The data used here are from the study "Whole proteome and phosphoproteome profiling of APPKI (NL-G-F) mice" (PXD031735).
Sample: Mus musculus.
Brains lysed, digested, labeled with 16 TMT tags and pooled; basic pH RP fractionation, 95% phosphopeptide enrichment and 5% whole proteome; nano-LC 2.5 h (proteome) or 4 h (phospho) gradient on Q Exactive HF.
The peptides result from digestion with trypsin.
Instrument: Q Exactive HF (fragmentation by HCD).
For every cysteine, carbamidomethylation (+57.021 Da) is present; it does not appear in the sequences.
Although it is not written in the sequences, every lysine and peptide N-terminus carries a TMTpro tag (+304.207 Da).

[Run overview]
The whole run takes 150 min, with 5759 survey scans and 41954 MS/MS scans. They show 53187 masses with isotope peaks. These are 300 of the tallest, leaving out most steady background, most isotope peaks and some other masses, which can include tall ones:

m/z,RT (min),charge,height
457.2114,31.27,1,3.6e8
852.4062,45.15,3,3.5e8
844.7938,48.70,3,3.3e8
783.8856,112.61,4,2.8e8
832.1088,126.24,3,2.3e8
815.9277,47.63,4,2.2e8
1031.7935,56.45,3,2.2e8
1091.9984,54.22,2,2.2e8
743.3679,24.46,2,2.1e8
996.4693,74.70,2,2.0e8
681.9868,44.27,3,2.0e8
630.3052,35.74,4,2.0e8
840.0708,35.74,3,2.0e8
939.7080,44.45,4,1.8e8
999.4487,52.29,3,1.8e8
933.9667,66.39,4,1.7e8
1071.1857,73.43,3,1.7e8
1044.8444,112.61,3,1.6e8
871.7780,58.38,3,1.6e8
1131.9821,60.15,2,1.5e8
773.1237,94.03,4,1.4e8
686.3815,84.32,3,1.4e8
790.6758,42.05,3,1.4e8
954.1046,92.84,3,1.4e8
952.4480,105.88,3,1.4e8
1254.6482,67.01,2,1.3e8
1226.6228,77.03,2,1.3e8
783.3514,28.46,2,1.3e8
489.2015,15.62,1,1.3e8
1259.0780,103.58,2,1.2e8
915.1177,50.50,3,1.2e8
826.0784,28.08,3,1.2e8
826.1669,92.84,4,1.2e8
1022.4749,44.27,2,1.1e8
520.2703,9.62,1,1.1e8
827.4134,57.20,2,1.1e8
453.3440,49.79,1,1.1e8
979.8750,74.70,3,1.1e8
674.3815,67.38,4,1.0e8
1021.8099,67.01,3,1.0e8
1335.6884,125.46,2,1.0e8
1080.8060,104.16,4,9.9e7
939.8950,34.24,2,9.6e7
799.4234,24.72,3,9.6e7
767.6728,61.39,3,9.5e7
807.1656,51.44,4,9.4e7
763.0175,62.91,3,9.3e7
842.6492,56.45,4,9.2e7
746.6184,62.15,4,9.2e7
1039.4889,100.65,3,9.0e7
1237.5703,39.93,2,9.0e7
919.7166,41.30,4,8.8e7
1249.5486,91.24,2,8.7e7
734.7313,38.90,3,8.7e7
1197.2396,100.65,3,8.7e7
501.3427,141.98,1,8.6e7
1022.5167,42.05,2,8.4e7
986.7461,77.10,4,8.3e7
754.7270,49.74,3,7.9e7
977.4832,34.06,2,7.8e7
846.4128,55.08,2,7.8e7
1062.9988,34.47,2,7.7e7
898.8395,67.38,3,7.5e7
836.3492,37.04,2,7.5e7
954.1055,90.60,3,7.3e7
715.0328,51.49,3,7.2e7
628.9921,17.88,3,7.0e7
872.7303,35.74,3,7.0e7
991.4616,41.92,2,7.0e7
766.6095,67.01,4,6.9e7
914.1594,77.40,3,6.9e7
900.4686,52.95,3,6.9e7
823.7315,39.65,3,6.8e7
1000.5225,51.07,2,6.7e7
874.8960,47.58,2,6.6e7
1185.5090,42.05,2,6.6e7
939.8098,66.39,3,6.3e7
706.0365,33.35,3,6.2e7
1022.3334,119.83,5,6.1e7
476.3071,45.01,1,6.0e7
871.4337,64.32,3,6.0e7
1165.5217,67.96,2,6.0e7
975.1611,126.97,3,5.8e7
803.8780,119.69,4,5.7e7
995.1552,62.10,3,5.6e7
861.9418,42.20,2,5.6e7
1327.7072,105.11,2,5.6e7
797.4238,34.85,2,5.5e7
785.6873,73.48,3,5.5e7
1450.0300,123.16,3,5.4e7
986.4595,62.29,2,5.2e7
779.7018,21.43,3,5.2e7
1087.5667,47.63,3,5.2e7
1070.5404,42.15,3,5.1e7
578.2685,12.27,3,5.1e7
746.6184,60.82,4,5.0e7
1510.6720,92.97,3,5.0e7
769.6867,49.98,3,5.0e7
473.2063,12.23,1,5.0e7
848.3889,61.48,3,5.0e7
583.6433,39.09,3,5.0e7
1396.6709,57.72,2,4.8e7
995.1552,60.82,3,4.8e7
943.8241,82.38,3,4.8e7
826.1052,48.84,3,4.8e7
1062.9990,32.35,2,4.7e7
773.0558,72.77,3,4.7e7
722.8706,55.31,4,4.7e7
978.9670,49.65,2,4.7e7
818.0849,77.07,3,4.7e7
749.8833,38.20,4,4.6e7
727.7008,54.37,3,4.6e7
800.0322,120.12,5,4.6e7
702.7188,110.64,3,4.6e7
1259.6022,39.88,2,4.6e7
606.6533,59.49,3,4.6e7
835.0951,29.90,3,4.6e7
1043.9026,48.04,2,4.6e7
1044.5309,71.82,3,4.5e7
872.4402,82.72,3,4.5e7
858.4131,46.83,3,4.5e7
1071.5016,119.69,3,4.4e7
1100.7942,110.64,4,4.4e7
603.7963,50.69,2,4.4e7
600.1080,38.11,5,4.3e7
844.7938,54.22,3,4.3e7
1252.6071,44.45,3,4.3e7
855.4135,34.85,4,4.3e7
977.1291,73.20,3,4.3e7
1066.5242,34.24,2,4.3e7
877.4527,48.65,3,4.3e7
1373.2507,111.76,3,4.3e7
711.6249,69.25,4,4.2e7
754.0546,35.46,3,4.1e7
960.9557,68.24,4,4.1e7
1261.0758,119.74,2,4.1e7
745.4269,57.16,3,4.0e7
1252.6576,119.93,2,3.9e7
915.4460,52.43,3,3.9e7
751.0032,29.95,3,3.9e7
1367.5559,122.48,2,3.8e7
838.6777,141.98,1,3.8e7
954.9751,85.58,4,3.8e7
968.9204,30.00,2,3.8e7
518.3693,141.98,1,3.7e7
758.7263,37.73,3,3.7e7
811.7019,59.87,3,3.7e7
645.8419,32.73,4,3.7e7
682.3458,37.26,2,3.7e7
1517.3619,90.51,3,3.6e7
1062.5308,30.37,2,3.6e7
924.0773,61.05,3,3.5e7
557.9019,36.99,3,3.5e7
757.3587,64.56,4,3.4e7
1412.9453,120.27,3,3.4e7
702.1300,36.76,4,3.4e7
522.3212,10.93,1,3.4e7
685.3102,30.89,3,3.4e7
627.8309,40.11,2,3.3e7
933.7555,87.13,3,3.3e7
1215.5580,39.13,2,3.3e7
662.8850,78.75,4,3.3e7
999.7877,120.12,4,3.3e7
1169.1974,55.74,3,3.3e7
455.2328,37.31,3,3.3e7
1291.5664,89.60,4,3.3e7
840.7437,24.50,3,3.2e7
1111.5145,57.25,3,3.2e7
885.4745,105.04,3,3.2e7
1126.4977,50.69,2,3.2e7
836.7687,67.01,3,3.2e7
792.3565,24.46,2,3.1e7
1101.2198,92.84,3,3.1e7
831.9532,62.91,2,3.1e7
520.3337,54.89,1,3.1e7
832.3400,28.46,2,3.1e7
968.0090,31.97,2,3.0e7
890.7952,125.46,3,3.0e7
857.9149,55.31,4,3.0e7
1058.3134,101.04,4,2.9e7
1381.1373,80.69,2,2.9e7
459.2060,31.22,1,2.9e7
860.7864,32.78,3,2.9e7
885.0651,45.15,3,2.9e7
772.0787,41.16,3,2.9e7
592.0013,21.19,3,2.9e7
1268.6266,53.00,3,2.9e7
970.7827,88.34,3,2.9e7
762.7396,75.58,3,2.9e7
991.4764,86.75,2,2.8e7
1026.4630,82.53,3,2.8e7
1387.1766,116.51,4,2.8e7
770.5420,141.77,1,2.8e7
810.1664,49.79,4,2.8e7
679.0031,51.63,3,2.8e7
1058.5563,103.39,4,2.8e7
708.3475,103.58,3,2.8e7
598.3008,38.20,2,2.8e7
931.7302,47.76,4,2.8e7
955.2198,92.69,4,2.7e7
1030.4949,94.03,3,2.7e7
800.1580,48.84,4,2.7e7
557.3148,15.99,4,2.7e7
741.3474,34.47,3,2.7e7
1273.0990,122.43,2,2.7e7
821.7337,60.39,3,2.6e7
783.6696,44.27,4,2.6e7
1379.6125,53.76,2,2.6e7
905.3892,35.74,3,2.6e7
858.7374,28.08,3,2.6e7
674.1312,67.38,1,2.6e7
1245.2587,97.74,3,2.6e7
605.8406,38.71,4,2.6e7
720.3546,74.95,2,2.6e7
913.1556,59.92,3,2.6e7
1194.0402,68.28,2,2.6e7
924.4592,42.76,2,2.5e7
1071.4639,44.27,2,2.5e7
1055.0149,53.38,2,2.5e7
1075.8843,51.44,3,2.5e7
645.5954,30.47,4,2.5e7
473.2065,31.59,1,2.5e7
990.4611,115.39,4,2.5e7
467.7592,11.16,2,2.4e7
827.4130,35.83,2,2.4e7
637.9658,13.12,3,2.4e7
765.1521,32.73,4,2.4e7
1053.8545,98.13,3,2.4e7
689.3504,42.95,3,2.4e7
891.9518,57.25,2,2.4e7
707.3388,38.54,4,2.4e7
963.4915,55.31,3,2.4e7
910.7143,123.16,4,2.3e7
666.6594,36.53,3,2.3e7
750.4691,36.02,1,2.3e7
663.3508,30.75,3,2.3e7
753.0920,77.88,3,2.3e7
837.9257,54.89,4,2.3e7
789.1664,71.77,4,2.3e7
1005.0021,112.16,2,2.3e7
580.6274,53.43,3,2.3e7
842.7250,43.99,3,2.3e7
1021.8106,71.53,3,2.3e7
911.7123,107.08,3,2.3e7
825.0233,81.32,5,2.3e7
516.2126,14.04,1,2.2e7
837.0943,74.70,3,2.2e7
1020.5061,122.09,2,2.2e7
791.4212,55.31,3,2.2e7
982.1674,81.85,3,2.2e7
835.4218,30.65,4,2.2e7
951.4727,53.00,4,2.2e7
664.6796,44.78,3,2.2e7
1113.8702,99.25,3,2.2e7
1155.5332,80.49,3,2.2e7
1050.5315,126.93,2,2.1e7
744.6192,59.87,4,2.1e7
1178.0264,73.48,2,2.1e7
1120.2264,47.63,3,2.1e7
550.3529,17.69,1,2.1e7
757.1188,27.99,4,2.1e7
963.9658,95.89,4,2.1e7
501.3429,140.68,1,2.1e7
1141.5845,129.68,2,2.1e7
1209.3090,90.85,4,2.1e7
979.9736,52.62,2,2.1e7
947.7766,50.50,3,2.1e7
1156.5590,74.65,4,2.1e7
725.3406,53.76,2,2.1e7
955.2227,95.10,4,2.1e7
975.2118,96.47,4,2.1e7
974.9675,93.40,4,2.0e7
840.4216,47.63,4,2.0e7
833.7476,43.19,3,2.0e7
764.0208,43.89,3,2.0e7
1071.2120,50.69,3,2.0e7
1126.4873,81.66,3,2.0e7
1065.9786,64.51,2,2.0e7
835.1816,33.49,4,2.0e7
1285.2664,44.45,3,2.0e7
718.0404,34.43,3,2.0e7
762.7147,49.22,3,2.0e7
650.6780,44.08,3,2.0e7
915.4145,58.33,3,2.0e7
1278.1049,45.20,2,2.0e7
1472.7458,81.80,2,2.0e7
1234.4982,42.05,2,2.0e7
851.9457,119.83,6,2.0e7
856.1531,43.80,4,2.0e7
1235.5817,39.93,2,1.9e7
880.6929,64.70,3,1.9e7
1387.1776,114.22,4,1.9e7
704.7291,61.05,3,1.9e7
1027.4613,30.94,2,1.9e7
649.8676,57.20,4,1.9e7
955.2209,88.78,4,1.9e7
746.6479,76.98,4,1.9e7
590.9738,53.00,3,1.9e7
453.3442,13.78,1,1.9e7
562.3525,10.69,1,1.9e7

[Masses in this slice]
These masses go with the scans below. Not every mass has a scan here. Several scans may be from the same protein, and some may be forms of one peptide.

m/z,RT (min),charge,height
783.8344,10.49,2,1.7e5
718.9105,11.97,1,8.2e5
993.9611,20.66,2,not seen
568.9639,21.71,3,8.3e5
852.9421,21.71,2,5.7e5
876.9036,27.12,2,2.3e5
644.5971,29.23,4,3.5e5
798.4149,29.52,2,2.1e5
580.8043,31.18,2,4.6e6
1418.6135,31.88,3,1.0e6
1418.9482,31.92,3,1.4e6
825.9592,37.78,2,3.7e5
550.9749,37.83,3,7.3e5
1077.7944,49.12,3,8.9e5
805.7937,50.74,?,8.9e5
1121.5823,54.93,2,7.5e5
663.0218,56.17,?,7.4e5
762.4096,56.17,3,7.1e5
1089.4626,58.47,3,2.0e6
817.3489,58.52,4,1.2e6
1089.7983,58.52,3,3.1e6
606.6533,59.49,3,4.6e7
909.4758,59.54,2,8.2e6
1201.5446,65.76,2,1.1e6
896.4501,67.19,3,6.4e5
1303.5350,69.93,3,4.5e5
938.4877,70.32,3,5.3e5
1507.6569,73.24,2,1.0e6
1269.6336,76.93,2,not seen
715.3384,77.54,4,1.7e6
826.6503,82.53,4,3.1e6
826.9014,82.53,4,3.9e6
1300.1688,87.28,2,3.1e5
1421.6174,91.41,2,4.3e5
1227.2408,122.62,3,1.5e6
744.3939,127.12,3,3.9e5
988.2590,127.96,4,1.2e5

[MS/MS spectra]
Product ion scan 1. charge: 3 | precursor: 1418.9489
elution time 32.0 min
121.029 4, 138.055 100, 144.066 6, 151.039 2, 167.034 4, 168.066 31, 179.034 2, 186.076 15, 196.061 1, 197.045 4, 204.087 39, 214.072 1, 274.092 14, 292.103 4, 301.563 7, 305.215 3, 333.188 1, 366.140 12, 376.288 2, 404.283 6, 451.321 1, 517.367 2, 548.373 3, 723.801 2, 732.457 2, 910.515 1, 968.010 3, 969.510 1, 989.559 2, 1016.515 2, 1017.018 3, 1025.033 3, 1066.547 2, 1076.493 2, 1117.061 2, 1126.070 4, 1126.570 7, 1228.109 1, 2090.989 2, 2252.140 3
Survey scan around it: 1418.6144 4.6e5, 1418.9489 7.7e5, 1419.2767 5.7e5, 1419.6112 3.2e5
Fragment annotation: nothing assigned
Hits: unassigned

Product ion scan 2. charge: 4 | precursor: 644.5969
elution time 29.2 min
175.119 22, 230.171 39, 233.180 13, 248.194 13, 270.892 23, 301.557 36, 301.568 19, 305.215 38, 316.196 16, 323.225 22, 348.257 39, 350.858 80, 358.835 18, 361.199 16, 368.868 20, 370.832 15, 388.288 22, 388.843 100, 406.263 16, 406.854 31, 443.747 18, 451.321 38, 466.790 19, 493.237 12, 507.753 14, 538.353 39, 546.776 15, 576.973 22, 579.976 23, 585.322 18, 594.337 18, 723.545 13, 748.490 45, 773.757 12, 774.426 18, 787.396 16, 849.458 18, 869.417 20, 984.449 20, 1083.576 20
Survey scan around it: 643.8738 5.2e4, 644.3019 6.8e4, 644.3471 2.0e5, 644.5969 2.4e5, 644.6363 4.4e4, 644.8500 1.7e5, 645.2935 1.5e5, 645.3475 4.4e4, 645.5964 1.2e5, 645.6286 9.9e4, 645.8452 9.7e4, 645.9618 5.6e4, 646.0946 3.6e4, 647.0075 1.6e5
Fragment annotation:
451.32 → y_1+
538.35 → y_2+
748.49 → y_4+
406.26 → b_1+
869.42 → b_6+
984.45 → b_7+
305.22 → whole tag
Hits: {"TSSSSDDSKRS[Phospho]PLSK at M+1": 0.80, "TSSSSDDS[Phospho]KRSPLSK at M+1": 0.05}
The site of the modification is ambiguous.

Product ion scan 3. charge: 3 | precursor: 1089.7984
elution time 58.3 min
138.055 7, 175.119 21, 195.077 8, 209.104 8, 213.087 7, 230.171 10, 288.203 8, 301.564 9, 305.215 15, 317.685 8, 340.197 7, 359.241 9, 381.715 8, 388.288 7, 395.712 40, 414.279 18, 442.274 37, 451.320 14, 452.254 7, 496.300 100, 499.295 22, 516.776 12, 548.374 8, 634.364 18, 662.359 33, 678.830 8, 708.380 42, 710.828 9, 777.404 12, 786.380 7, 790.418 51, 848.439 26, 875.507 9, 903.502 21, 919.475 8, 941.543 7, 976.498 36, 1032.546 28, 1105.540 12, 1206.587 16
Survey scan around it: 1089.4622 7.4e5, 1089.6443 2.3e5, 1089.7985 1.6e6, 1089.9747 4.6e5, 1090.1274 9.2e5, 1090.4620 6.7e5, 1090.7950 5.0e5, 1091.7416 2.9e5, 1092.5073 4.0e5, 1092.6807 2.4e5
Fragment annotation:
175.12 → y_1+
288.20 → y_2+
359.24 → y_3+
496.30 → y_4+
708.38 → y_6+
442.27 → b_1+
499.30 → b_2+
662.36 → b_3+
790.42 → b_4+
395.71 → b_4++
903.50 → b_5+
452.25 → b_5++
1032.55 → b_6+
516.78 → b_6++
777.40 → y_7-H3PO4+
848.44 → y_8-H3PO4+
919.48 → y_9-H3PO4+
976.50 → y_10-H3PO4+
1105.54 → y_11-H3PO4+
1206.59 → y_12-H3PO4+
710.83 → b_10-H3PO4++
414.28 → a_1+
634.36 → a_3+
875.51 → a_5+
209.10 → internal HA
213.09 → internal PD
305.22 → whole tag
Hits: {"HGYQLEM[Oxidation]GS[Phospho]DVDTETEGAAS[Phospho]PDHALR at M+1": 0.98}

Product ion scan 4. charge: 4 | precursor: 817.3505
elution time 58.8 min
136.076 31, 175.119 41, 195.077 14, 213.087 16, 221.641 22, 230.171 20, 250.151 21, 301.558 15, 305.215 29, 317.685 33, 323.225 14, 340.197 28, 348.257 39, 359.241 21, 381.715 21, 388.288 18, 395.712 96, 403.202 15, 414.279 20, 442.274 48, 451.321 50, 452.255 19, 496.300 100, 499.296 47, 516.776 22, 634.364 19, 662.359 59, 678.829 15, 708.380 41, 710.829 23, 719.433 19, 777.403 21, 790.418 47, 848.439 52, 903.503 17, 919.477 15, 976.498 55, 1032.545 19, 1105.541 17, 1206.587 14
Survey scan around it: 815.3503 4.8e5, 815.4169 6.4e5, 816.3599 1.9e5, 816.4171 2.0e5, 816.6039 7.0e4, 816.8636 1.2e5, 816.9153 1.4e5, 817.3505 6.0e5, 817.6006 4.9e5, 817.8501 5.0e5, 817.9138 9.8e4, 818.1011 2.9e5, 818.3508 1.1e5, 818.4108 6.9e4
Fragment annotation:
175.12 → y_1+
359.24 → y_3+
496.30 → y_4+
708.38 → y_6+
442.27 → b_1+
221.64 → b_1++
499.30 → b_2+
250.15 → b_2++
662.36 → b_3+
790.42 → b_4+
395.71 → b_4++
903.50 → b_5+
452.26 → b_5++
1032.55 → b_6+
516.78 → b_6++
777.40 → y_7-H3PO4+
848.44 → y_8-H3PO4+
919.48 → y_9-H3PO4+
976.50 → y_10-H3PO4+
1105.54 → y_11-H3PO4+
1206.59 → y_12-H3PO4+
710.83 → b_10-H3PO4++
414.28 → a_1+
634.36 → a_3+
213.09 → internal PD
136.08 → Imm-Y
305.22 → whole tag
Hits: {"HGYQLEM[Oxidation]GS[Phospho]DVDTETEGAAS[Phospho]PDHALR": 0.95}

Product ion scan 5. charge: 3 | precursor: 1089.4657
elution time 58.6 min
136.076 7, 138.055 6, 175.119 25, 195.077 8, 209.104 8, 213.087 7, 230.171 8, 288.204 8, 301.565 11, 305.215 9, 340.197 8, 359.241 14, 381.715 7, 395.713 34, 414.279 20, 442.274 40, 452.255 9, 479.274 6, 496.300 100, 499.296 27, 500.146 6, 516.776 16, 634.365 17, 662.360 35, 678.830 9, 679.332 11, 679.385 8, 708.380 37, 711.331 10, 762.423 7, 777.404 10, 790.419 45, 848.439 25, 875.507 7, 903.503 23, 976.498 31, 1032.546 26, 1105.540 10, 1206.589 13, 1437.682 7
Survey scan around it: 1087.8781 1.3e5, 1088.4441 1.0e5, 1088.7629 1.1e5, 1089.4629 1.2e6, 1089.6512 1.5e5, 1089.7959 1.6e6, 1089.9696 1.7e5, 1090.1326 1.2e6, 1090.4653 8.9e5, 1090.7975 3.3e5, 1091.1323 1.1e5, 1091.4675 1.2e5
The same neutral mass as scan 4, at another charge and at about the same time. The peaks in common include that scan's b_5+, b_5++, b_6+, b_6++, y_1+, y_3+, y_4+ and y_6+.
Fragment annotation:
175.12 → y_1+
288.20 → y_2+
359.24 → y_3+
496.30 → y_4+
708.38 → y_6+
442.27 → b_1+
499.30 → b_2+
662.36 → b_3+
790.42 → b_4+
395.71 → b_4++
903.50 → b_5+
452.26 → b_5++
1032.55 → b_6+
516.78 → b_6++
479.27 → y_4-NH3+
777.40 → y_7-H3PO4+
848.44 → y_8-H3PO4+
976.50 → y_10-H3PO4+
1105.54 → y_11-H3PO4+
1206.59 → y_12-H3PO4+
414.28 → a_1+
634.37 → a_3+
762.42 → a_4+
875.51 → a_5+
209.10 → internal HA
213.09 → internal PD
136.08 → Imm-Y
305.22 → whole tag
Hits: {"HGYQLEM[Oxidation]GS[Phospho]DVDTETEGAAS[Phospho]PDHALR": 0.85, "HGYQLEM[Oxidation]GSDVDT[Phospho]ETEGAAS[Phospho]PDHALR": 0.15}
The site of the modification is ambiguous.

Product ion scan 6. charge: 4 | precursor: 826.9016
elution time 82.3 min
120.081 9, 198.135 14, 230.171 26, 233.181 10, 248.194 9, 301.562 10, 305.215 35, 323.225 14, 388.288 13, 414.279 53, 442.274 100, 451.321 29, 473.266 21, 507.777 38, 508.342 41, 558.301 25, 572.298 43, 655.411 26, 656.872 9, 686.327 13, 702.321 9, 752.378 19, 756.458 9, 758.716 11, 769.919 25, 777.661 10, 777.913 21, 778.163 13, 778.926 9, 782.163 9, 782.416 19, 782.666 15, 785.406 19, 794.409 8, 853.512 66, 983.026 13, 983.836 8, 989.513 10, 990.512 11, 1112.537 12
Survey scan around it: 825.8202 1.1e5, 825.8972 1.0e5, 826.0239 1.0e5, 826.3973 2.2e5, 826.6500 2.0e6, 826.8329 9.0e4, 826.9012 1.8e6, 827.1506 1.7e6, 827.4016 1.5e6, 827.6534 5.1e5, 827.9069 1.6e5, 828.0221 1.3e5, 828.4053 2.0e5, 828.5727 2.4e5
Fragment annotation:
451.32 → y_1+
508.34 → y_2+
655.41 → y_3+
756.46 → y_4+
853.51 → y_5+
442.27 → b_1+
473.27 → b_5++
656.87 → y_9-H3PO4++
769.92 → y_11-H3PO4++
983.03 → y_15-H3PO4++
507.78 → b_6-H3PO4++
572.30 → b_7-H3PO4++
785.41 → b_11-H3PO4++
414.28 → a_1+
120.08 → Imm-F
305.22 → whole tag
Hits: {"HPSYRS[Phospho]EPSLEPESFRS[Phospho]PTFGK at M+1": 0.80, "HPSYRS[Phospho]EPSLEPES[Phospho]FRSPTFGK at M+1": 0.10}
The site of the modification is ambiguous.

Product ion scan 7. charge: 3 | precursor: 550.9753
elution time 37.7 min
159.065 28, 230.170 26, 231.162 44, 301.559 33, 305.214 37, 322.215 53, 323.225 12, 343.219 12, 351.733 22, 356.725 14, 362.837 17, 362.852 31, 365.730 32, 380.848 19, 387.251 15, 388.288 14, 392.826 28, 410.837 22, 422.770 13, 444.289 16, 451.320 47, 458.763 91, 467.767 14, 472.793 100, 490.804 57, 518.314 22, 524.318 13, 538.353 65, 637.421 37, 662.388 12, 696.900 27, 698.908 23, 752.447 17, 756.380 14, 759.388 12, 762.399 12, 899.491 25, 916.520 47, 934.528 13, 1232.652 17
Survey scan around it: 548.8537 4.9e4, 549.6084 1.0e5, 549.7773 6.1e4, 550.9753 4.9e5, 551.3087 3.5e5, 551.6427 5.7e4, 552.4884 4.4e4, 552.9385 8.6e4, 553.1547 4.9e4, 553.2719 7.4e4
Fragment annotation:
451.32 → y_1+
538.35 → y_2+
637.42 → y_3+
752.45 → y_4+
231.16 → b_1++
322.22 → b_3-H3PO4++
365.73 → b_4-H3PO4++
916.52 → b_6-H3PO4+
458.76 → b_6-H3PO4++
518.31 → prec-H3PO4+++
305.21 → whole tag
Hits: {"RLS[Phospho]SADVSK": 0.95}

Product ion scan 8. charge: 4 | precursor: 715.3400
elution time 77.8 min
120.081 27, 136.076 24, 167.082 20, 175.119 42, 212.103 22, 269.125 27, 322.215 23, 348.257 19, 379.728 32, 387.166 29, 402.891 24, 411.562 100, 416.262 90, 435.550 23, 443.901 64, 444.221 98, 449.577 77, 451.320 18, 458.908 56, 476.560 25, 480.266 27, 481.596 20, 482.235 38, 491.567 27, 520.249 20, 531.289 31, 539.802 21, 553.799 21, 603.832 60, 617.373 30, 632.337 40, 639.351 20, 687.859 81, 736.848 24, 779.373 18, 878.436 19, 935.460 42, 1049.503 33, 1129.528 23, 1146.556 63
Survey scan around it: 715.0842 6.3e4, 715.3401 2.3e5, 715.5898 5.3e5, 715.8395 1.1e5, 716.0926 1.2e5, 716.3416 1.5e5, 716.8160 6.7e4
Fragment annotation:
175.12 → y_1+
136.08 → Imm-Y
Hits: {"MSAAQVSSSRRQSCY[Phospho]LCDLPR at M+2": 0.30, "WRPHSPDGPRS[Phospho]TGWREHMER": 0.20}

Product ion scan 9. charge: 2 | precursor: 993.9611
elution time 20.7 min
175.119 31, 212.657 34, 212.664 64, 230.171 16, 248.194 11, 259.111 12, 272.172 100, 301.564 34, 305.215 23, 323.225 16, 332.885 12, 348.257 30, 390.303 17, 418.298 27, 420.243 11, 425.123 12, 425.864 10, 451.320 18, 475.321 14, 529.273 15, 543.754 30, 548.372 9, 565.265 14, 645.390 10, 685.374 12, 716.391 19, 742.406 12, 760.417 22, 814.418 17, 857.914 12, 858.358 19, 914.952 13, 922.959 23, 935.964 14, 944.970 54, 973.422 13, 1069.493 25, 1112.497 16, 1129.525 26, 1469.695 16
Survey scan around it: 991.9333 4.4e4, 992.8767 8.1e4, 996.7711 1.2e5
Fragment annotation:
175.12 → y_1+
272.17 → y_2+
529.27 → y_4+
685.37 → y_5+
814.42 → y_6+
1129.53 → y_9+
565.27 → y_9++
418.30 → b_1+
475.32 → b_2+
1112.50 → y_9-NH3+
645.39 → b_4-H3PO4+
760.42 → b_5-H3PO4+
857.91 → b_13-H3PO4++
390.30 → a_1+
548.37 → a_3+
944.97 → prec-H3PO4++
305.22 → whole tag
Hits: {"LGTS[Phospho]DGEEERQEPR": 0.70, "LGT[Phospho]SDGEEERQEPR": 0.30}
The site of the modification is ambiguous.

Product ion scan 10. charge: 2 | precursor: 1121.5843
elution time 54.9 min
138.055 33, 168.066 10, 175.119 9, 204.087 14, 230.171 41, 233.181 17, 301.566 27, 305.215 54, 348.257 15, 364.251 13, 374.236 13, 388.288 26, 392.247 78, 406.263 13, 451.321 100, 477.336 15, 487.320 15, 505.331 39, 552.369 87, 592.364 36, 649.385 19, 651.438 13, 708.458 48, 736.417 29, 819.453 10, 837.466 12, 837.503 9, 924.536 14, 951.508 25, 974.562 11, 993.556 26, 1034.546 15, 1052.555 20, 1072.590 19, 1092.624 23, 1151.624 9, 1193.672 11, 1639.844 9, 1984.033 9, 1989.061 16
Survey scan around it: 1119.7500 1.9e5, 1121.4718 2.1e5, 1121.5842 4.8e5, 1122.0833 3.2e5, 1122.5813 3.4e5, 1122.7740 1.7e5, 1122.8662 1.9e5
Fragment annotation:
451.32 → y_1+
552.37 → y_2+
651.44 → y_3+
708.46 → y_4+
837.50 → y_5+
924.54 → y_6+
392.25 → b_1+
505.33 → b_2+
592.36 → b_3+
649.39 → b_4+
736.42 → b_5+
837.47 → b_6+
951.51 → b_7+
1052.56 → b_8+
1151.62 → b_9+
993.56 → y_7-H3PO4+
1092.62 → y_8-H3PO4+
1193.67 → y_9-H3PO4+
1639.84 → y_14-H3PO4+
487.32 → b_2-H2O+
819.45 → b_6-H2O+
1034.55 → b_8-H2O+
364.25 → a_1+
477.34 → a_2+
1072.59 → prec-H3PO4++
305.22 → whole tag
Hits: {"SLSGSTNTVS[Phospho]SEGVTK": 0.85}

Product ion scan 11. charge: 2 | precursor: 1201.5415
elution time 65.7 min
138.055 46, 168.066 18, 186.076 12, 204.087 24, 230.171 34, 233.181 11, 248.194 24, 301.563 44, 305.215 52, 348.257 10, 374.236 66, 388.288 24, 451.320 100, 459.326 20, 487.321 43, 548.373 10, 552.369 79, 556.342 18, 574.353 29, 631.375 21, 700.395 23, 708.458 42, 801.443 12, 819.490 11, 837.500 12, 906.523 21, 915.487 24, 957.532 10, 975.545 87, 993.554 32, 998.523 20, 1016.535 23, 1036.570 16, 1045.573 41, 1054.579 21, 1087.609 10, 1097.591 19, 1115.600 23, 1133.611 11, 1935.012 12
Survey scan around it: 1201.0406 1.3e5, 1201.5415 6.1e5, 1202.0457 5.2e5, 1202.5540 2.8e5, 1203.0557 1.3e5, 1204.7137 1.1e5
Fragment annotation:
451.32 → y_1+
552.37 → y_2+
708.46 → y_4+
837.50 → y_5+
819.49 → y_5-H2O+
906.52 → y_6-H3PO4+
993.55 → y_7-H3PO4+
487.32 → b_2-H3PO4+
574.35 → b_3-H3PO4+
631.38 → b_4-H3PO4+
305.22 → whole tag
Hits: {"S[Phospho]LSGS[Phospho]TNTVSS[Phospho]EGVTK": 0.30, "S[Phospho]LSGST[Phospho]NTVSS[Phospho]EGVTK": 0.25, "S[Phospho]LSGSTNT[Phospho]VSS[Phospho]EGVTK": 0.20, "S[Phospho]LSGSTNTVS[Phospho]S[Phospho]EGVTK": 0.10}
The site of the modification is ambiguous.

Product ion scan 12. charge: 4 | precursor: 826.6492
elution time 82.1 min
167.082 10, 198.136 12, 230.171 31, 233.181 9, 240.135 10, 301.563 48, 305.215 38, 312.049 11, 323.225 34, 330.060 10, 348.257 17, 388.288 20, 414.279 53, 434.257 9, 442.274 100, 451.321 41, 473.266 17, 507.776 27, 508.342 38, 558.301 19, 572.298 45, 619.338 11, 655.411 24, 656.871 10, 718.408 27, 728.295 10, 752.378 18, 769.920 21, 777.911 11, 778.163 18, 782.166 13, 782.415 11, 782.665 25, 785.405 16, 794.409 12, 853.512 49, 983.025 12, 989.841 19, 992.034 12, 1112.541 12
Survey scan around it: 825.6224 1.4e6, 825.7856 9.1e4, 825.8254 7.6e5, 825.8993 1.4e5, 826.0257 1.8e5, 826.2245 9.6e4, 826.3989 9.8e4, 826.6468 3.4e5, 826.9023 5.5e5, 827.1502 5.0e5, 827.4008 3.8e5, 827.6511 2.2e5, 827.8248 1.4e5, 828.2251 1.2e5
Fragment annotation:
451.32 → y_1+
508.34 → y_2+
655.41 → y_3+
853.51 → y_5+
442.27 → b_1+
473.27 → b_5++
656.87 → y_9-H3PO4++
769.92 → y_11-H3PO4++
983.03 → y_15-H3PO4++
507.78 → b_6-H3PO4++
572.30 → b_7-H3PO4++
785.41 → b_11-H3PO4++
414.28 → a_1+
305.22 → whole tag
Hits: {"HPSYRS[Phospho]EPSLEPESFRS[Phospho]PTFGK": 0.80, "HPSYRS[Phospho]EPSLEPES[Phospho]FRSPTFGK": 0.05}
The site of the modification is ambiguous.

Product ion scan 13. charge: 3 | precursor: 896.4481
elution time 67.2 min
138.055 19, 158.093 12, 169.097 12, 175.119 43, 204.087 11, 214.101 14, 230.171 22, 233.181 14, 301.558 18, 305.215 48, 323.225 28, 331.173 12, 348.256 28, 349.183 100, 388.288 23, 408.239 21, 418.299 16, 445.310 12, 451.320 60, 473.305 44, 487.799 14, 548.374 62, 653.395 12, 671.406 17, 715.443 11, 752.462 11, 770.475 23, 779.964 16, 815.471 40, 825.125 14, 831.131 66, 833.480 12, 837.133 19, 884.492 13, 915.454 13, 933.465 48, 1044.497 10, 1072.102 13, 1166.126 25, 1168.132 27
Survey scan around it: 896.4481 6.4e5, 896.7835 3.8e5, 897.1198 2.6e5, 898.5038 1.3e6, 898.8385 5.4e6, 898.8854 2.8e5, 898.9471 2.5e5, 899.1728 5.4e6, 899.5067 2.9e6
Fragment annotation:
175.12 → y_1+
349.18 → y_3+
933.47 → y_9+
418.30 → b_1+
158.09 → y_1-NH3+
331.17 → y_3-H2O+
915.45 → y_9-H2O+
1044.50 → y_10-H2O+
815.47 → b_5-H3PO4+
408.24 → b_5-H3PO4++
305.22 → whole tag
Hits: {"LS[Phospho]RGDS[Phospho]LKEPTSIADSSR": 0.70, "LS[Phospho]RGDSLKEPTS[Phospho]IADSSR": 0.10, "LS[Phospho]RGDSLKEPT[Phospho]SIADSSR": 0.05}
The site of the modification is ambiguous.

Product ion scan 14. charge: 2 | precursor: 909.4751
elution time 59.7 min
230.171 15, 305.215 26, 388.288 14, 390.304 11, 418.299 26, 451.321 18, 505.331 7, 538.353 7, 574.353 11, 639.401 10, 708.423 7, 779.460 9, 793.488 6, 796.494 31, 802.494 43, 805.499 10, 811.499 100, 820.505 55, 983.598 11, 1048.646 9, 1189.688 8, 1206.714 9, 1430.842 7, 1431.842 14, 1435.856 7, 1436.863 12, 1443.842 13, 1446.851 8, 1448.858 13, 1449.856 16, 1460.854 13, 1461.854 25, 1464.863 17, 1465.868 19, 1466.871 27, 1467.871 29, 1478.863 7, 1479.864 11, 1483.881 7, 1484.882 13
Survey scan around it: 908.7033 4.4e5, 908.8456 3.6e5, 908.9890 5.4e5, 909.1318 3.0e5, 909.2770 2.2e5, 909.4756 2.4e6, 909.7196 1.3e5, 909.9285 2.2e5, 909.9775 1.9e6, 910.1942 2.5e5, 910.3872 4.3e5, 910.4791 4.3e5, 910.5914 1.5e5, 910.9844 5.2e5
Fragment annotation:
451.32 → y_1+
538.35 → y_2+
639.40 → y_3+
418.30 → b_1+
505.33 → b_2+
708.42 → y_4-H3PO4+
779.46 → y_5-H3PO4+
1048.65 → y_7-H3PO4+
574.35 → b_3-H3PO4+
390.30 → a_1+
305.22 → whole tag
Hits: {"LSS[Phospho]LRAS[Phospho]TSK": 0.95}

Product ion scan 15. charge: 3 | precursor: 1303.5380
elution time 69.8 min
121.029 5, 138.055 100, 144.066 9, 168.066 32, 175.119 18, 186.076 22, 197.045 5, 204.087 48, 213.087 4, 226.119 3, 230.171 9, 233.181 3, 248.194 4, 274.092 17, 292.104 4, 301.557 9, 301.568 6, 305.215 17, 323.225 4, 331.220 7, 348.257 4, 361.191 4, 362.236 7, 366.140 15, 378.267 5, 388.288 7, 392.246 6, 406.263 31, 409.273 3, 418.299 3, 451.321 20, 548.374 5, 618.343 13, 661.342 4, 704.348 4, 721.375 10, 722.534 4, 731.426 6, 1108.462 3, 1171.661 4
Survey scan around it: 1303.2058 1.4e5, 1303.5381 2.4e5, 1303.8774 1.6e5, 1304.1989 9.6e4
Fragment annotation: nothing assigned
Hits: unassigned

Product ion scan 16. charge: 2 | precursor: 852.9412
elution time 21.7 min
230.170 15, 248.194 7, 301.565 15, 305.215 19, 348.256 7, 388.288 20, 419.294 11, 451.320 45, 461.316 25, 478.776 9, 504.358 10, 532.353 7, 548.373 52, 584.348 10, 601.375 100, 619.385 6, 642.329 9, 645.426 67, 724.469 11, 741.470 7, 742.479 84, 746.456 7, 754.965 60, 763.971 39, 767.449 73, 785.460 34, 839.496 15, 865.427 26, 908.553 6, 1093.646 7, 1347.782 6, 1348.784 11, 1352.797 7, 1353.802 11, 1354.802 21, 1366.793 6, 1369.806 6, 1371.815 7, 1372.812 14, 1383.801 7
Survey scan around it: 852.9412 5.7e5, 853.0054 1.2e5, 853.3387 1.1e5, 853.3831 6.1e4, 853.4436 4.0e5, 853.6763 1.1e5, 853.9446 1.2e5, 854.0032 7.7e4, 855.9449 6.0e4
Fragment annotation:
451.32 → y_1+
548.37 → y_2+
645.43 → y_3+
742.48 → y_4+
461.32 → b_1+
532.35 → b_2+
724.47 → y_4-H2O+
908.55 → y_6-H3PO4+
601.38 → b_3-H3PO4+
865.43 → b_5-H3PO4+
504.36 → a_2+
305.22 → whole tag
Hits: {"RAS[Phospho]PS[Phospho]PPPK": 0.99}

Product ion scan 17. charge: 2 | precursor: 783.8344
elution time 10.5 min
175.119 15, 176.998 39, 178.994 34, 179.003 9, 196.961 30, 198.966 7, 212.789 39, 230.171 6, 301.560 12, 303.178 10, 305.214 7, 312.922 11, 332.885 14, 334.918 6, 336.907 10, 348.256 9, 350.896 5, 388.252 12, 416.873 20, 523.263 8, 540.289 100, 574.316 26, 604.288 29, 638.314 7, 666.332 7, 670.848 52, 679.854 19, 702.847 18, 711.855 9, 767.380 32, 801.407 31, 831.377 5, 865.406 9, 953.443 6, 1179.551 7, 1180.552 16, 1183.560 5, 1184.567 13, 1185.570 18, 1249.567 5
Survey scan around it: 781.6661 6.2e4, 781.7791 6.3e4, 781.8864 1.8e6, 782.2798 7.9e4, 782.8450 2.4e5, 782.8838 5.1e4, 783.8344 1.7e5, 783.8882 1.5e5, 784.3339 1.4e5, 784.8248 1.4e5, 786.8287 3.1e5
Fragment annotation:
175.12 → y_1+
303.18 → y_2+
604.29 → y_5+
638.31 → b_3+
540.29 → y_5-CH4SO+
831.38 → y_8-H3PO4+
574.32 → b_3-CH4SO+
865.41 → b_6-H3PO4+
305.21 → whole tag
Hits: {"M[Oxidation]ADTGS[Phospho]PGM[Oxidation]QR": 0.75, "M[Oxidation]ADT[Phospho]GSPGM[Oxidation]QR": 0.15}
The site of the modification is ambiguous.

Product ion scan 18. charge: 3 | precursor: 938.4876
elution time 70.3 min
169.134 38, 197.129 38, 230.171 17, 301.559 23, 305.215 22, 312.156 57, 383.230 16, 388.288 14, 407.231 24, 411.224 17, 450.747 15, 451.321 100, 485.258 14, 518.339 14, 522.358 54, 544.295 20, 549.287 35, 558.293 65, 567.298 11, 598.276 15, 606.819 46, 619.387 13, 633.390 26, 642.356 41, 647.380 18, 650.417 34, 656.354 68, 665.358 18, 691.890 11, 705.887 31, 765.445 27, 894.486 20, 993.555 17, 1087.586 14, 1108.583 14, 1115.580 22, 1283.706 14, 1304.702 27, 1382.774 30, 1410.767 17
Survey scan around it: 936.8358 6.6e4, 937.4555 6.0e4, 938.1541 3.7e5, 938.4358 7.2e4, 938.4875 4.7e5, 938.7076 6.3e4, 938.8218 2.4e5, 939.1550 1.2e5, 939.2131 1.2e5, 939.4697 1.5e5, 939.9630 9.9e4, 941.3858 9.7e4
Fragment annotation:
451.32 → y_1+
522.36 → y_2+
650.42 → y_3+
765.45 → y_4+
383.23 → y_4++
894.49 → y_5+
993.56 → y_6+
1108.58 → y_7+
1304.70 → y_9+
518.34 → b_2+
647.38 → b_3+
633.39 → y_3-NH3+
407.23 → b_5-H3PO4++
450.75 → b_6-H3PO4++
1115.58 → b_8-H3PO4+
558.29 → b_8-H3PO4++
598.28 → b_8-H2O++
606.82 → b_9-H3PO4++
656.35 → b_10-H3PO4++
1410.77 → b_11-H3PO4+
705.89 → b_11-H3PO4++
619.39 → a_3+
169.13 → internal PV-CO
197.13 → internal PV
312.16 → internal PVD
411.22 → internal VPVD
305.22 → whole tag
Hits: {"GREPS[Phospho]SSQPVVPVDVEDQAK at M+1": 0.90, "GREPSS[Phospho]SQPVVPVDVEDQAK at M+1": 0.05}
The site of the modification is ambiguous.

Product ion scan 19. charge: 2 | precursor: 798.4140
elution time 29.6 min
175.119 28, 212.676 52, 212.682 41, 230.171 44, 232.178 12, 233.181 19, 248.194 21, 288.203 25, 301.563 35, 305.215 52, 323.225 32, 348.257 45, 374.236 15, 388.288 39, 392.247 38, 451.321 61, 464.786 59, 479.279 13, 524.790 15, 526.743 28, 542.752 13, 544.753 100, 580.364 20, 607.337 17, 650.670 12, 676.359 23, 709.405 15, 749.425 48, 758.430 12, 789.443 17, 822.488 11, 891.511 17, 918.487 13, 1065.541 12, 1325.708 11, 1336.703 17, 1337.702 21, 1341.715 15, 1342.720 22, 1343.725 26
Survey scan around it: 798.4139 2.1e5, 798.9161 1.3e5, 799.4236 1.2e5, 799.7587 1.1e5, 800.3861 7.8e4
Fragment annotation:
451.32 → y_1+
580.36 → y_2+
709.41 → y_3+
822.49 → y_4+
392.25 → b_1+
479.28 → b_2+
607.34 → b_3+
891.51 → y_5-H3PO4+
676.36 → b_4-H3PO4+
789.44 → b_5-H3PO4+
918.49 → b_6-H3PO4+
749.43 → prec-H3PO4++
305.22 → whole tag
Hits: {"SSQS[Phospho]LEEK": 0.99}

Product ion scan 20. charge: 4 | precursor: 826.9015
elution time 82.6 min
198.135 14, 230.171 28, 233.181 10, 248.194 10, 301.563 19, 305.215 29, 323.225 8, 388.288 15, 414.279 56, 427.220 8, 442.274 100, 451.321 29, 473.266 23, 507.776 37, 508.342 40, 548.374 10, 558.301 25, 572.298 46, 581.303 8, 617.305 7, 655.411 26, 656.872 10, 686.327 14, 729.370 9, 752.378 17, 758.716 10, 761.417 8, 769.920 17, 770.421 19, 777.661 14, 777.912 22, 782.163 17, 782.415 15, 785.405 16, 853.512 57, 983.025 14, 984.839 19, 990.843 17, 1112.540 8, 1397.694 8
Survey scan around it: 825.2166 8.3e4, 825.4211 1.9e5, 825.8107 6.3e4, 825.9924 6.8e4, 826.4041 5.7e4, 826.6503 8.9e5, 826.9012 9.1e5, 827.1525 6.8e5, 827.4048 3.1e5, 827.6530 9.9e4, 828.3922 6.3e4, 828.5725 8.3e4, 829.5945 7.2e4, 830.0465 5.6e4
Fragment annotation:
451.32 → y_1+
508.34 → y_2+
655.41 → y_3+
853.51 → y_5+
442.27 → b_1+
473.27 → b_5++
656.87 → y_9-H3PO4++
769.92 → y_11-H3PO4++
983.03 → y_15-H3PO4++
507.78 → b_6-H3PO4++
572.30 → b_7-H3PO4++
785.41 → b_11-H3PO4++
414.28 → a_1+
427.22 → internal EPSL
617.31 → internal PESFR
305.22 → whole tag
770.42 → y_11-H3PO4++ isotope
Hits: {"HPSYRS[Phospho]EPSLEPESFRS[Phospho]PTFGK at M+1": 0.75, "HPSYRS[Phospho]EPSLEPES[Phospho]FRSPTFGK at M+1": 0.10}
The site of the modification is ambiguous.

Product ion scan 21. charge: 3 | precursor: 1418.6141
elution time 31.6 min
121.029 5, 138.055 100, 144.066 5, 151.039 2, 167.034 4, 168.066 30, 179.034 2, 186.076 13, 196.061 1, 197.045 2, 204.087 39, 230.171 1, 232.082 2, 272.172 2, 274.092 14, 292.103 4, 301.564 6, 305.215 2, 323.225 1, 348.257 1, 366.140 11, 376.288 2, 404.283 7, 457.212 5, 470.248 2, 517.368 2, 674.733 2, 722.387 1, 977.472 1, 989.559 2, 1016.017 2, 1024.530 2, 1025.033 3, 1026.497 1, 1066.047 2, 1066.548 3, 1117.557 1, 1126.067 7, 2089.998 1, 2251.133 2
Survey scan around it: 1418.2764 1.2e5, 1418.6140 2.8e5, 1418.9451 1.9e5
Fragment annotation:
470.25 → y_4+
404.28 → b_1+
517.37 → b_2+
989.56 → b_6+
376.29 → a_1+
138.06 → HexNAc fragment
144.07 → HexNAc fragment
168.07 → HexNAc-2H2O
186.08 → HexNAc-H2O
204.09 → HexNAc
274.09 → NeuAc-H2O
292.10 → NeuAc
366.14 → HexHexNAc
1024.53 → Y0++
1126.07 → Y1++
2251.13 → Y1+
305.22 → whole tag
1025.03 → Y0++ isotope
Hits: {"VLTNQESPYQN[Glycan:HexNAc4Hex5NeuAc2]HTGR at M+1": 0.90}

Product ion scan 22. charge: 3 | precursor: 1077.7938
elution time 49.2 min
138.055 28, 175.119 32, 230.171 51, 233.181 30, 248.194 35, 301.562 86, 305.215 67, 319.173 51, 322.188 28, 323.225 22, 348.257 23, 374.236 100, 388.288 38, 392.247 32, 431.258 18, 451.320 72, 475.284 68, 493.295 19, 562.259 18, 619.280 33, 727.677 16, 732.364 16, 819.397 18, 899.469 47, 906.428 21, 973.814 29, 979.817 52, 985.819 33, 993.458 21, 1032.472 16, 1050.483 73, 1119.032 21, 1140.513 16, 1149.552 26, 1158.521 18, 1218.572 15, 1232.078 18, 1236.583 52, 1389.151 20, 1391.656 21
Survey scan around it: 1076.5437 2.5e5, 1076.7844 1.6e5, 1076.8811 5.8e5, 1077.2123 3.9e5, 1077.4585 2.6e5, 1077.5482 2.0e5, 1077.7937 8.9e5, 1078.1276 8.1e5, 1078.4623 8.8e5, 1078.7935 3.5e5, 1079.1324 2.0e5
Fragment annotation:
175.12 → y_1+
319.17 → y_3+
562.26 → y_5+
619.28 → y_6+
732.36 → y_7+
819.40 → y_8+
906.43 → y_9+
993.46 → y_10+
1050.48 → y_11+
1149.55 → y_12+
1236.58 → y_13+
899.47 → y_15++
392.25 → b_1+
1032.47 → y_11-H2O+
1218.57 → y_13-H2O+
475.28 → b_2-H3PO4+
305.22 → whole tag
Hits: {"ST[Phospho]PES[Phospho]GES[Phospho]DKESVGSSSLGNEGSR": 0.40, "STPES[Phospho]GES[Phospho]DKES[Phospho]VGSSSLGNEGSR": 0.05}
The site of the modification is ambiguous.

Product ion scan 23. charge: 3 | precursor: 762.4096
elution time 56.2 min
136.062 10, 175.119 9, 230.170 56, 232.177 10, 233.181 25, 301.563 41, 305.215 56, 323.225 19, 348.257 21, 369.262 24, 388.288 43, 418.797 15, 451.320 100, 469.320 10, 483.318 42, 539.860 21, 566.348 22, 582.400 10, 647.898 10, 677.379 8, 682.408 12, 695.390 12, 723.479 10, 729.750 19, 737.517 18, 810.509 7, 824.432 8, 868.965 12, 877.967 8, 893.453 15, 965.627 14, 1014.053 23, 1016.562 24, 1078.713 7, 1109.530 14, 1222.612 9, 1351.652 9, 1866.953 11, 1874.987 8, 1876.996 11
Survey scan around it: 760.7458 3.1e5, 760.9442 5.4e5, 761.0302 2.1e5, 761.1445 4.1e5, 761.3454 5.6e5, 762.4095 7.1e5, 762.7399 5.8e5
Fragment annotation:
451.32 → y_1+
566.35 → y_2+
695.39 → y_3+
824.43 → y_4+
737.52 → b_1+
369.26 → b_1++
418.80 → b_2++
965.63 → b_3+
483.32 → b_3++
1078.71 → b_4+
539.86 → b_4++
647.90 → b_6++
677.38 → y_3-H2O+
893.45 → y_5-H3PO4+
1109.53 → y_7-H3PO4+
1222.61 → y_8-H3PO4+
1351.65 → y_9-H3PO4+
682.41 → b_7-H3PO4++
868.97 → b_10-H3PO4++
729.75 → prec-H3PO4+++
305.22 → whole tag
Hits: {"KVELSES[Phospho]EEDK": 0.99}

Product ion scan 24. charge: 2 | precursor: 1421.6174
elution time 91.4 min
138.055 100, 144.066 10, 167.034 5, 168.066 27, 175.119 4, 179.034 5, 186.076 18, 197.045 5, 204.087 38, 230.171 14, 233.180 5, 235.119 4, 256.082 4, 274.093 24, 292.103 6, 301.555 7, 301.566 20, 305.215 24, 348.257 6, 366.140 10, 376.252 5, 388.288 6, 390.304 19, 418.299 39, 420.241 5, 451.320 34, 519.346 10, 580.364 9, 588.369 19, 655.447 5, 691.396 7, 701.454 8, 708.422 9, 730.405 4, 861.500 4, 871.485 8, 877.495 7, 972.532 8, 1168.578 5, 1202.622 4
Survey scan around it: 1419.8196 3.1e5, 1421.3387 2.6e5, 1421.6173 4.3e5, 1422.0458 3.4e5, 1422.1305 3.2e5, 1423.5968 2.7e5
Fragment annotation:
451.32 → y_1+
580.36 → y_2+
708.42 → y_3+
871.49 → y_4+
972.53 → y_5+
1202.62 → y_7+
418.30 → b_1+
519.35 → b_2+
691.40 → y_3-NH3+
588.37 → b_3-H3PO4+
701.45 → b_4-H3PO4+
390.30 → a_1+
305.22 → whole tag
Hits: {"LTS[Phospho]IGS[Phospho]DEDEETETYQEK": 0.85}

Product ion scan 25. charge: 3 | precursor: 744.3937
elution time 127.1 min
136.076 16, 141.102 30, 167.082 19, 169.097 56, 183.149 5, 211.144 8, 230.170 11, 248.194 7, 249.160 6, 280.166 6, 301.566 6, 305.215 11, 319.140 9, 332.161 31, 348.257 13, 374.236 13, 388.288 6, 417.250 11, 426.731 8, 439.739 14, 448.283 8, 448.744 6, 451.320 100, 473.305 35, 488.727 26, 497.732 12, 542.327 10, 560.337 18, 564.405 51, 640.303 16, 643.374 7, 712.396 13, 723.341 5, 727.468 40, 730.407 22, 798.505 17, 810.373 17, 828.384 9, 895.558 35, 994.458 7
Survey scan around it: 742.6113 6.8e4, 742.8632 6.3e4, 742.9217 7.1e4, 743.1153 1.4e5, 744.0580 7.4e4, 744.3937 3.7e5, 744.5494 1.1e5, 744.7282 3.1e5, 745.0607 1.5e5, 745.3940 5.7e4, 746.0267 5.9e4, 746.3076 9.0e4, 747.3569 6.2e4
Fragment annotation:
451.32 → y_1+
564.41 → y_2+
727.47 → y_3+
798.51 → y_4+
895.56 → y_5+
448.28 → y_5++
473.31 → b_2-H3PO4+
560.34 → b_3-H3PO4+
640.30 → b_3-H2O+
828.38 → b_5-H3PO4+
141.10 → internal PA-CO
169.10 → internal PA
183.15 → internal LP-CO
211.14 → internal LP
332.16 → internal PAY
136.08 → Imm-Y
305.22 → whole tag
Hits: {"S[Phospho]VSTS[Phospho]PSILPAYLK": 0.80, "S[Phospho]VST[Phospho]SPSILPAYLK": 0.10}
The site of the modification is ambiguous.

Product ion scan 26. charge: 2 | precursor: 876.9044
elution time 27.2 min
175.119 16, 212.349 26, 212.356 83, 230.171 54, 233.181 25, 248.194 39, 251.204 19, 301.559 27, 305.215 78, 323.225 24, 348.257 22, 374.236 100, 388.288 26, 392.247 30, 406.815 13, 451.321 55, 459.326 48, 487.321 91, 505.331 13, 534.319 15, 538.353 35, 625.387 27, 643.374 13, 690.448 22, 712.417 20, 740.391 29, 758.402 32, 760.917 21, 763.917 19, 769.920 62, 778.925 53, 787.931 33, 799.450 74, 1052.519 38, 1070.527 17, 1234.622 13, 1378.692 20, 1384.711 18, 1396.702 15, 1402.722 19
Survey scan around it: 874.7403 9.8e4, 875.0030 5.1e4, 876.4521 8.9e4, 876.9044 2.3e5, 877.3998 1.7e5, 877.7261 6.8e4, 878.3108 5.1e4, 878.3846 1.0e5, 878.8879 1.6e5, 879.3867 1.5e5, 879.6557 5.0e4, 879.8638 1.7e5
Fragment annotation:
451.32 → y_1+
538.35 → y_2+
625.39 → y_3+
712.42 → y_4+
799.45 → y_5+
392.25 → b_1+
505.33 → b_2+
487.32 → b_2-H2O+
305.22 → whole tag
Hits: {"SIS[Phospho]S[Phospho]DSSSSK": 0.50, "S[Phospho]ISS[Phospho]DSSSSK": 0.30, "S[Phospho]IS[Phospho]SDSSSSK": 0.20}
The site of the modification is ambiguous.

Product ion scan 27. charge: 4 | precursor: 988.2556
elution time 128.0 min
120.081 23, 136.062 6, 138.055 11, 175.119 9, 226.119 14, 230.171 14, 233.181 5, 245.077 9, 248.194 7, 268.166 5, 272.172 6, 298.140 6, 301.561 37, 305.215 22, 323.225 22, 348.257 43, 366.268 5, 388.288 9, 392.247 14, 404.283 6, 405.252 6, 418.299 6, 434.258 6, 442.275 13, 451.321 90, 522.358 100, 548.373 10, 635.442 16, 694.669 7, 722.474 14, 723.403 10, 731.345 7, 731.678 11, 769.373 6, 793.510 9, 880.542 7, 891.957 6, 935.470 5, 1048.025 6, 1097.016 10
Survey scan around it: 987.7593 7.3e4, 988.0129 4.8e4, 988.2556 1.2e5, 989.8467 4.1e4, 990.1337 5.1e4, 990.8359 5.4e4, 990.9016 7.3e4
Fragment annotation: nothing assigned
Hits: no reliable match

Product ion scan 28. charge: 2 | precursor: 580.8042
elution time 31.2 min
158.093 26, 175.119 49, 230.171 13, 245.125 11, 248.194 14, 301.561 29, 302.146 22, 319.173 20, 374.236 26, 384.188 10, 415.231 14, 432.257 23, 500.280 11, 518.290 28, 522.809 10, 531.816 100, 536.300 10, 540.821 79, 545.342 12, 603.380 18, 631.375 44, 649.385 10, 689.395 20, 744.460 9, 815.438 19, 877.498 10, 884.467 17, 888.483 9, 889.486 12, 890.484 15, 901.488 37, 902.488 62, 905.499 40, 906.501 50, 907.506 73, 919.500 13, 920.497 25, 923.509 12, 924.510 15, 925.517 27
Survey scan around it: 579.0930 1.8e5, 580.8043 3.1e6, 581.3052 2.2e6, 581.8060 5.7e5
Fragment annotation:
175.12 → y_1+
319.17 → y_3+
432.26 → y_4+
545.34 → y_5+
689.40 → y_7+
158.09 → y_1-NH3+
245.13 → y_2-NH3+
302.15 → y_3-NH3+
415.23 → y_4-NH3+
518.29 → b_3-H3PO4+
631.38 → b_4-H3PO4+
744.46 → b_5-H3PO4+
531.82 → prec-H3PO4++
Hits: {"S[Phospho]GSIIGSR": 0.95}

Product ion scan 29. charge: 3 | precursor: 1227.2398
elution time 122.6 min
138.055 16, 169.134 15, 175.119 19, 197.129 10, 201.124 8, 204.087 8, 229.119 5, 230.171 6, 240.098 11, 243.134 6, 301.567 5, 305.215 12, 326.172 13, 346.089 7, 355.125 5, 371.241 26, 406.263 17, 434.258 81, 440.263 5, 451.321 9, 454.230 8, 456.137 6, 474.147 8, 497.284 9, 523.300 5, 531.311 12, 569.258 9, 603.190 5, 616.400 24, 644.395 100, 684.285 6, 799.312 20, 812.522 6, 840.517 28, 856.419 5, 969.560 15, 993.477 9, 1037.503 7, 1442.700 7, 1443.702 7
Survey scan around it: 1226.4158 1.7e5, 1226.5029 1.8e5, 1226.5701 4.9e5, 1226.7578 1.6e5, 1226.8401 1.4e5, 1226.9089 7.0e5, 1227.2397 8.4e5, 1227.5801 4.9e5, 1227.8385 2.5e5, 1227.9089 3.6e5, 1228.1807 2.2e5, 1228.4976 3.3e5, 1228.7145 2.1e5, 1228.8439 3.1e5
Fragment annotation:
175.12 → y_1+
371.24 → y_3+
434.26 → b_1+
531.31 → b_2+
644.40 → b_3+
840.52 → b_5+
969.56 → b_6+
1442.70 → b_10+
440.26 → y_4-H3PO4+
1037.50 → y_9-H3PO4+
406.26 → a_1+
616.40 → a_3+
812.52 → a_5+
169.13 → internal PV-CO
197.13 → internal PV
201.12 → internal VE-CO
229.12 → internal VE
243.13 → internal IE
326.17 → internal PVE
346.09 → internal DDD
454.23 → internal PVEQ
474.15 → internal QDDD
569.26 → internal PVEQD
684.29 → internal PVEQDD
305.22 → whole tag
1443.70 → b_10+ isotope
Hits: {"EPLPVEQDDDIEVIVDETSDHTEETS[Phospho]PVR at M+2": 0.85}

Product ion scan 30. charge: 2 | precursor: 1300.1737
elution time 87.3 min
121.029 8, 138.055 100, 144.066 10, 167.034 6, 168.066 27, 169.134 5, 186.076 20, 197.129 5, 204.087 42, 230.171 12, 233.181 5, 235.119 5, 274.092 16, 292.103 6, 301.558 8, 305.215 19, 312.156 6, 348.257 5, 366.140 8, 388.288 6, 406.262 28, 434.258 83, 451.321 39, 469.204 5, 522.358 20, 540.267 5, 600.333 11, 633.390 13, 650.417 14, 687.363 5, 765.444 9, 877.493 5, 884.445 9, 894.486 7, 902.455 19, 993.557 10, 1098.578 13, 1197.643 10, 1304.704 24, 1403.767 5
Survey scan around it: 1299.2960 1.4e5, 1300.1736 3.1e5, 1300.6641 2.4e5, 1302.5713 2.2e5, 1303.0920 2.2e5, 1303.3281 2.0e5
Fragment annotation:
451.32 → y_1+
522.36 → y_2+
650.42 → y_3+
765.44 → y_4+
894.49 → y_5+
993.56 → y_6+
1304.70 → y_9+
1403.77 → y_10+
434.26 → b_1+
633.39 → y_3-NH3+
600.33 → b_3-H2O+
687.36 → b_4-H2O+
902.46 → b_6-H3PO4+
1098.58 → b_8-H3PO4+
1197.64 → b_9-H3PO4+
406.26 → a_1+
169.13 → internal PV-CO
197.13 → internal PV
312.16 → internal PVD
540.27 → internal PVDVE
305.22 → whole tag
Hits: {"EPSSS[Phospho]QPVVPVDVEDQAK": 0.35, "EPS[Phospho]SSQPVVPVDVEDQAK": 0.30, "EPSS[Phospho]SQPVVPVDVEDQAK": 0.25}
The site of the modification is ambiguous.

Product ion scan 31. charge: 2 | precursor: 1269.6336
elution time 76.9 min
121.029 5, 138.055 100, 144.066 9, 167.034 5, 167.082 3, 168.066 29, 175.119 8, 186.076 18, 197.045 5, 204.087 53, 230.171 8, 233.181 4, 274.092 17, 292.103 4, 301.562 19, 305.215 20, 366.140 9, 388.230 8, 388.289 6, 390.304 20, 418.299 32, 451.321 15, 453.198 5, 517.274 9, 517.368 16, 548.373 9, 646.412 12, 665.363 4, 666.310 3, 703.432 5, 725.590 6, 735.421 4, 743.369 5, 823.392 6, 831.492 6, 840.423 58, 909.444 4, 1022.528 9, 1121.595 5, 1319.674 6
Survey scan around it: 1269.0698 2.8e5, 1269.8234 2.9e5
Fragment annotation:
175.12 → y_1+
388.23 → y_3+
517.27 → y_4+
743.37 → y_6+
840.42 → y_7+
418.30 → b_1+
517.37 → b_2+
646.41 → b_3+
703.43 → b_4+
831.49 → b_5+
1319.67 → b_10+
823.39 → y_7-NH3+
909.44 → y_8-H3PO4+
1022.53 → y_9-H3PO4+
1121.60 → y_10-H3PO4+
390.30 → a_1+
453.20 → internal PPEE
666.31 → internal PPEEVN
305.22 → whole tag
Hits: {"IVEGQGQSSEVIS[Phospho]PPEEVNR": 0.90}

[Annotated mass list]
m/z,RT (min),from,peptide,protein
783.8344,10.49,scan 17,M[Oxidation]ADTGS[Phospho]PGM[Oxidation]QR (site uncertain),Kif1b
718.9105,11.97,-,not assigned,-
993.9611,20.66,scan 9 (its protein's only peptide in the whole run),LGTS[Phospho]DGEEERQEPR (site uncertain),Trmt10a (rests on one peptide)
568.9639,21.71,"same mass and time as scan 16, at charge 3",RAS[Phospho]PS[Phospho]PPPK,Srrm1
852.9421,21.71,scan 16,RAS[Phospho]PS[Phospho]PPPK,Srrm1
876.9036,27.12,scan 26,SIS[Phospho]S[Phospho]DSSSSK (site uncertain),Gprin3
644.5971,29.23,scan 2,TSSSSDDSKRS[Phospho]PLSK at M+1 (site uncertain),Zdhhc5
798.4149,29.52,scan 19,SSQS[Phospho]LEEK,Acin1
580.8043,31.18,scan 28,S[Phospho]GSIIGSR,Srsf7
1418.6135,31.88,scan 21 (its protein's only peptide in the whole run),VLTNQESPYQN[Glycan:HexNAc4Hex5NeuAc2]HTGR at M+1,C1qa (rests on one peptide)
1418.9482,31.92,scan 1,not assigned,-
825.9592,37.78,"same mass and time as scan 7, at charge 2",RLS[Phospho]SADVSK,Stxbp5l
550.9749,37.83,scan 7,RLS[Phospho]SADVSK,Stxbp5l
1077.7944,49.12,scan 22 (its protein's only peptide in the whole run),ST[Phospho]PES[Phospho]GES[Phospho]DKESVGSSSLGNEGSR (only a guess),"Otud7b, if the peptide is right (rests on one peptide)"
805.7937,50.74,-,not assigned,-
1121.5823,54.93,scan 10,SLSGSTNTVS[Phospho]SEGVTK,Stxbp5l
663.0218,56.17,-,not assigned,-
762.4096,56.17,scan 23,KVELSES[Phospho]EEDK,Srrm1
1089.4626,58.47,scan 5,HGYQLEM[Oxidation]GS[Phospho]DVDTETEGAAS[Phospho]PDHALR (site uncertain),Tenm1
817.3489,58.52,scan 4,HGYQLEM[Oxidation]GS[Phospho]DVDTETEGAAS[Phospho]PDHALR,Tenm1
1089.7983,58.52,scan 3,HGYQLEM[Oxidation]GS[Phospho]DVDTETEGAAS[Phospho]PDHALR at M+1,Tenm1
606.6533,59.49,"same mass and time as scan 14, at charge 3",LSS[Phospho]LRAS[Phospho]TSK,Rps6
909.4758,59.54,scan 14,LSS[Phospho]LRAS[Phospho]TSK,Rps6
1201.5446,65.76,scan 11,S[Phospho]LSGS[Phospho]TNTVSS[Phospho]EGVTK (site uncertain),Stxbp5l
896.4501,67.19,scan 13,LS[Phospho]RGDS[Phospho]LKEPTSIADSSR (site uncertain),Zdhhc5
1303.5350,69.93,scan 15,not assigned,-
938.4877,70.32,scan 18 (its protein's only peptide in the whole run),GREPS[Phospho]SSQPVVPVDVEDQAK at M+1 (site uncertain),Pbxip1 (rests on one peptide)
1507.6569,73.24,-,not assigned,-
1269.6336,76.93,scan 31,IVEGQGQSSEVIS[Phospho]PPEEVNR,Kif1b
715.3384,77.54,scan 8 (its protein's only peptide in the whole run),MSAAQVSSSRRQSCY[Phospho]LCDLPR at M+2 (only a guess),"Irf2bpl, if the peptide is right (rests on one peptide)"
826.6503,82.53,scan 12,HPSYRS[Phospho]EPSLEPESFRS[Phospho]PTFGK (site uncertain),Zdhhc5
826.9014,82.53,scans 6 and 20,HPSYRS[Phospho]EPSLEPESFRS[Phospho]PTFGK at M+1 (site uncertain),Zdhhc5
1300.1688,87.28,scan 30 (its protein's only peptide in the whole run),EPSSS[Phospho]QPVVPVDVEDQAK (site uncertain),Pbxip1 (rests on one peptide)
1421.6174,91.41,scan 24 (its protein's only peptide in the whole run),LTS[Phospho]IGS[Phospho]DEDEETETYQEK,Slc12a6 (rests on one peptide)
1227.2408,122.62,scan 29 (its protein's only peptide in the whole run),EPLPVEQDDDIEVIVDETSDHTEETS[Phospho]PVR at M+2,Atg16l1 (rests on one peptide)
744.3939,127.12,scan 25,S[Phospho]VSTS[Phospho]PSILPAYLK (site uncertain),Gprin3
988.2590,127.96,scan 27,not assigned,-

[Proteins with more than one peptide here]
- Scans 2, 6, 12, 13 and 20: 3 peptides of Palmitoyltransferase ZDHHC5 (Zdhhc5, Q8VDZ4). These scans cover residues 375-414 and 583-597 of its 715 residues.
- Scans 7, 10 and 11: 2 peptides of Syntaxin-binding protein 5-like (Stxbp5l, Q5DQR4). These scans cover residues 588-603 and 768-776 of its 1185 residues.
- Scans 16 and 23: 2 peptides of Serine/arginine repetitive matrix protein 1 (Srrm1, Q52KI8). These scans cover residues 457-467 and 643-651 of its 946 residues.
- Scans 17 and 31: 2 peptides of Kinesin-like protein KIF1B (Kif1b, Q60575). These scans cover residues 1063-1082 and 1449-1459 of its 1816 residues.
- Scans 18 and 30: 2 peptides of Pre-B-cell leukemia transcription factor-interacting protein 1 (Pbxip1, Q3TVI8). These scans cover residues 160-179 of its 727 residues.
- Scans 25 and 26: 2 peptides of G protein-regulated inducer of neurite outgrowth 3 (Gprin3, Q8BWS5). These scans cover residues 323-336 and 721-730 of its 763 residues.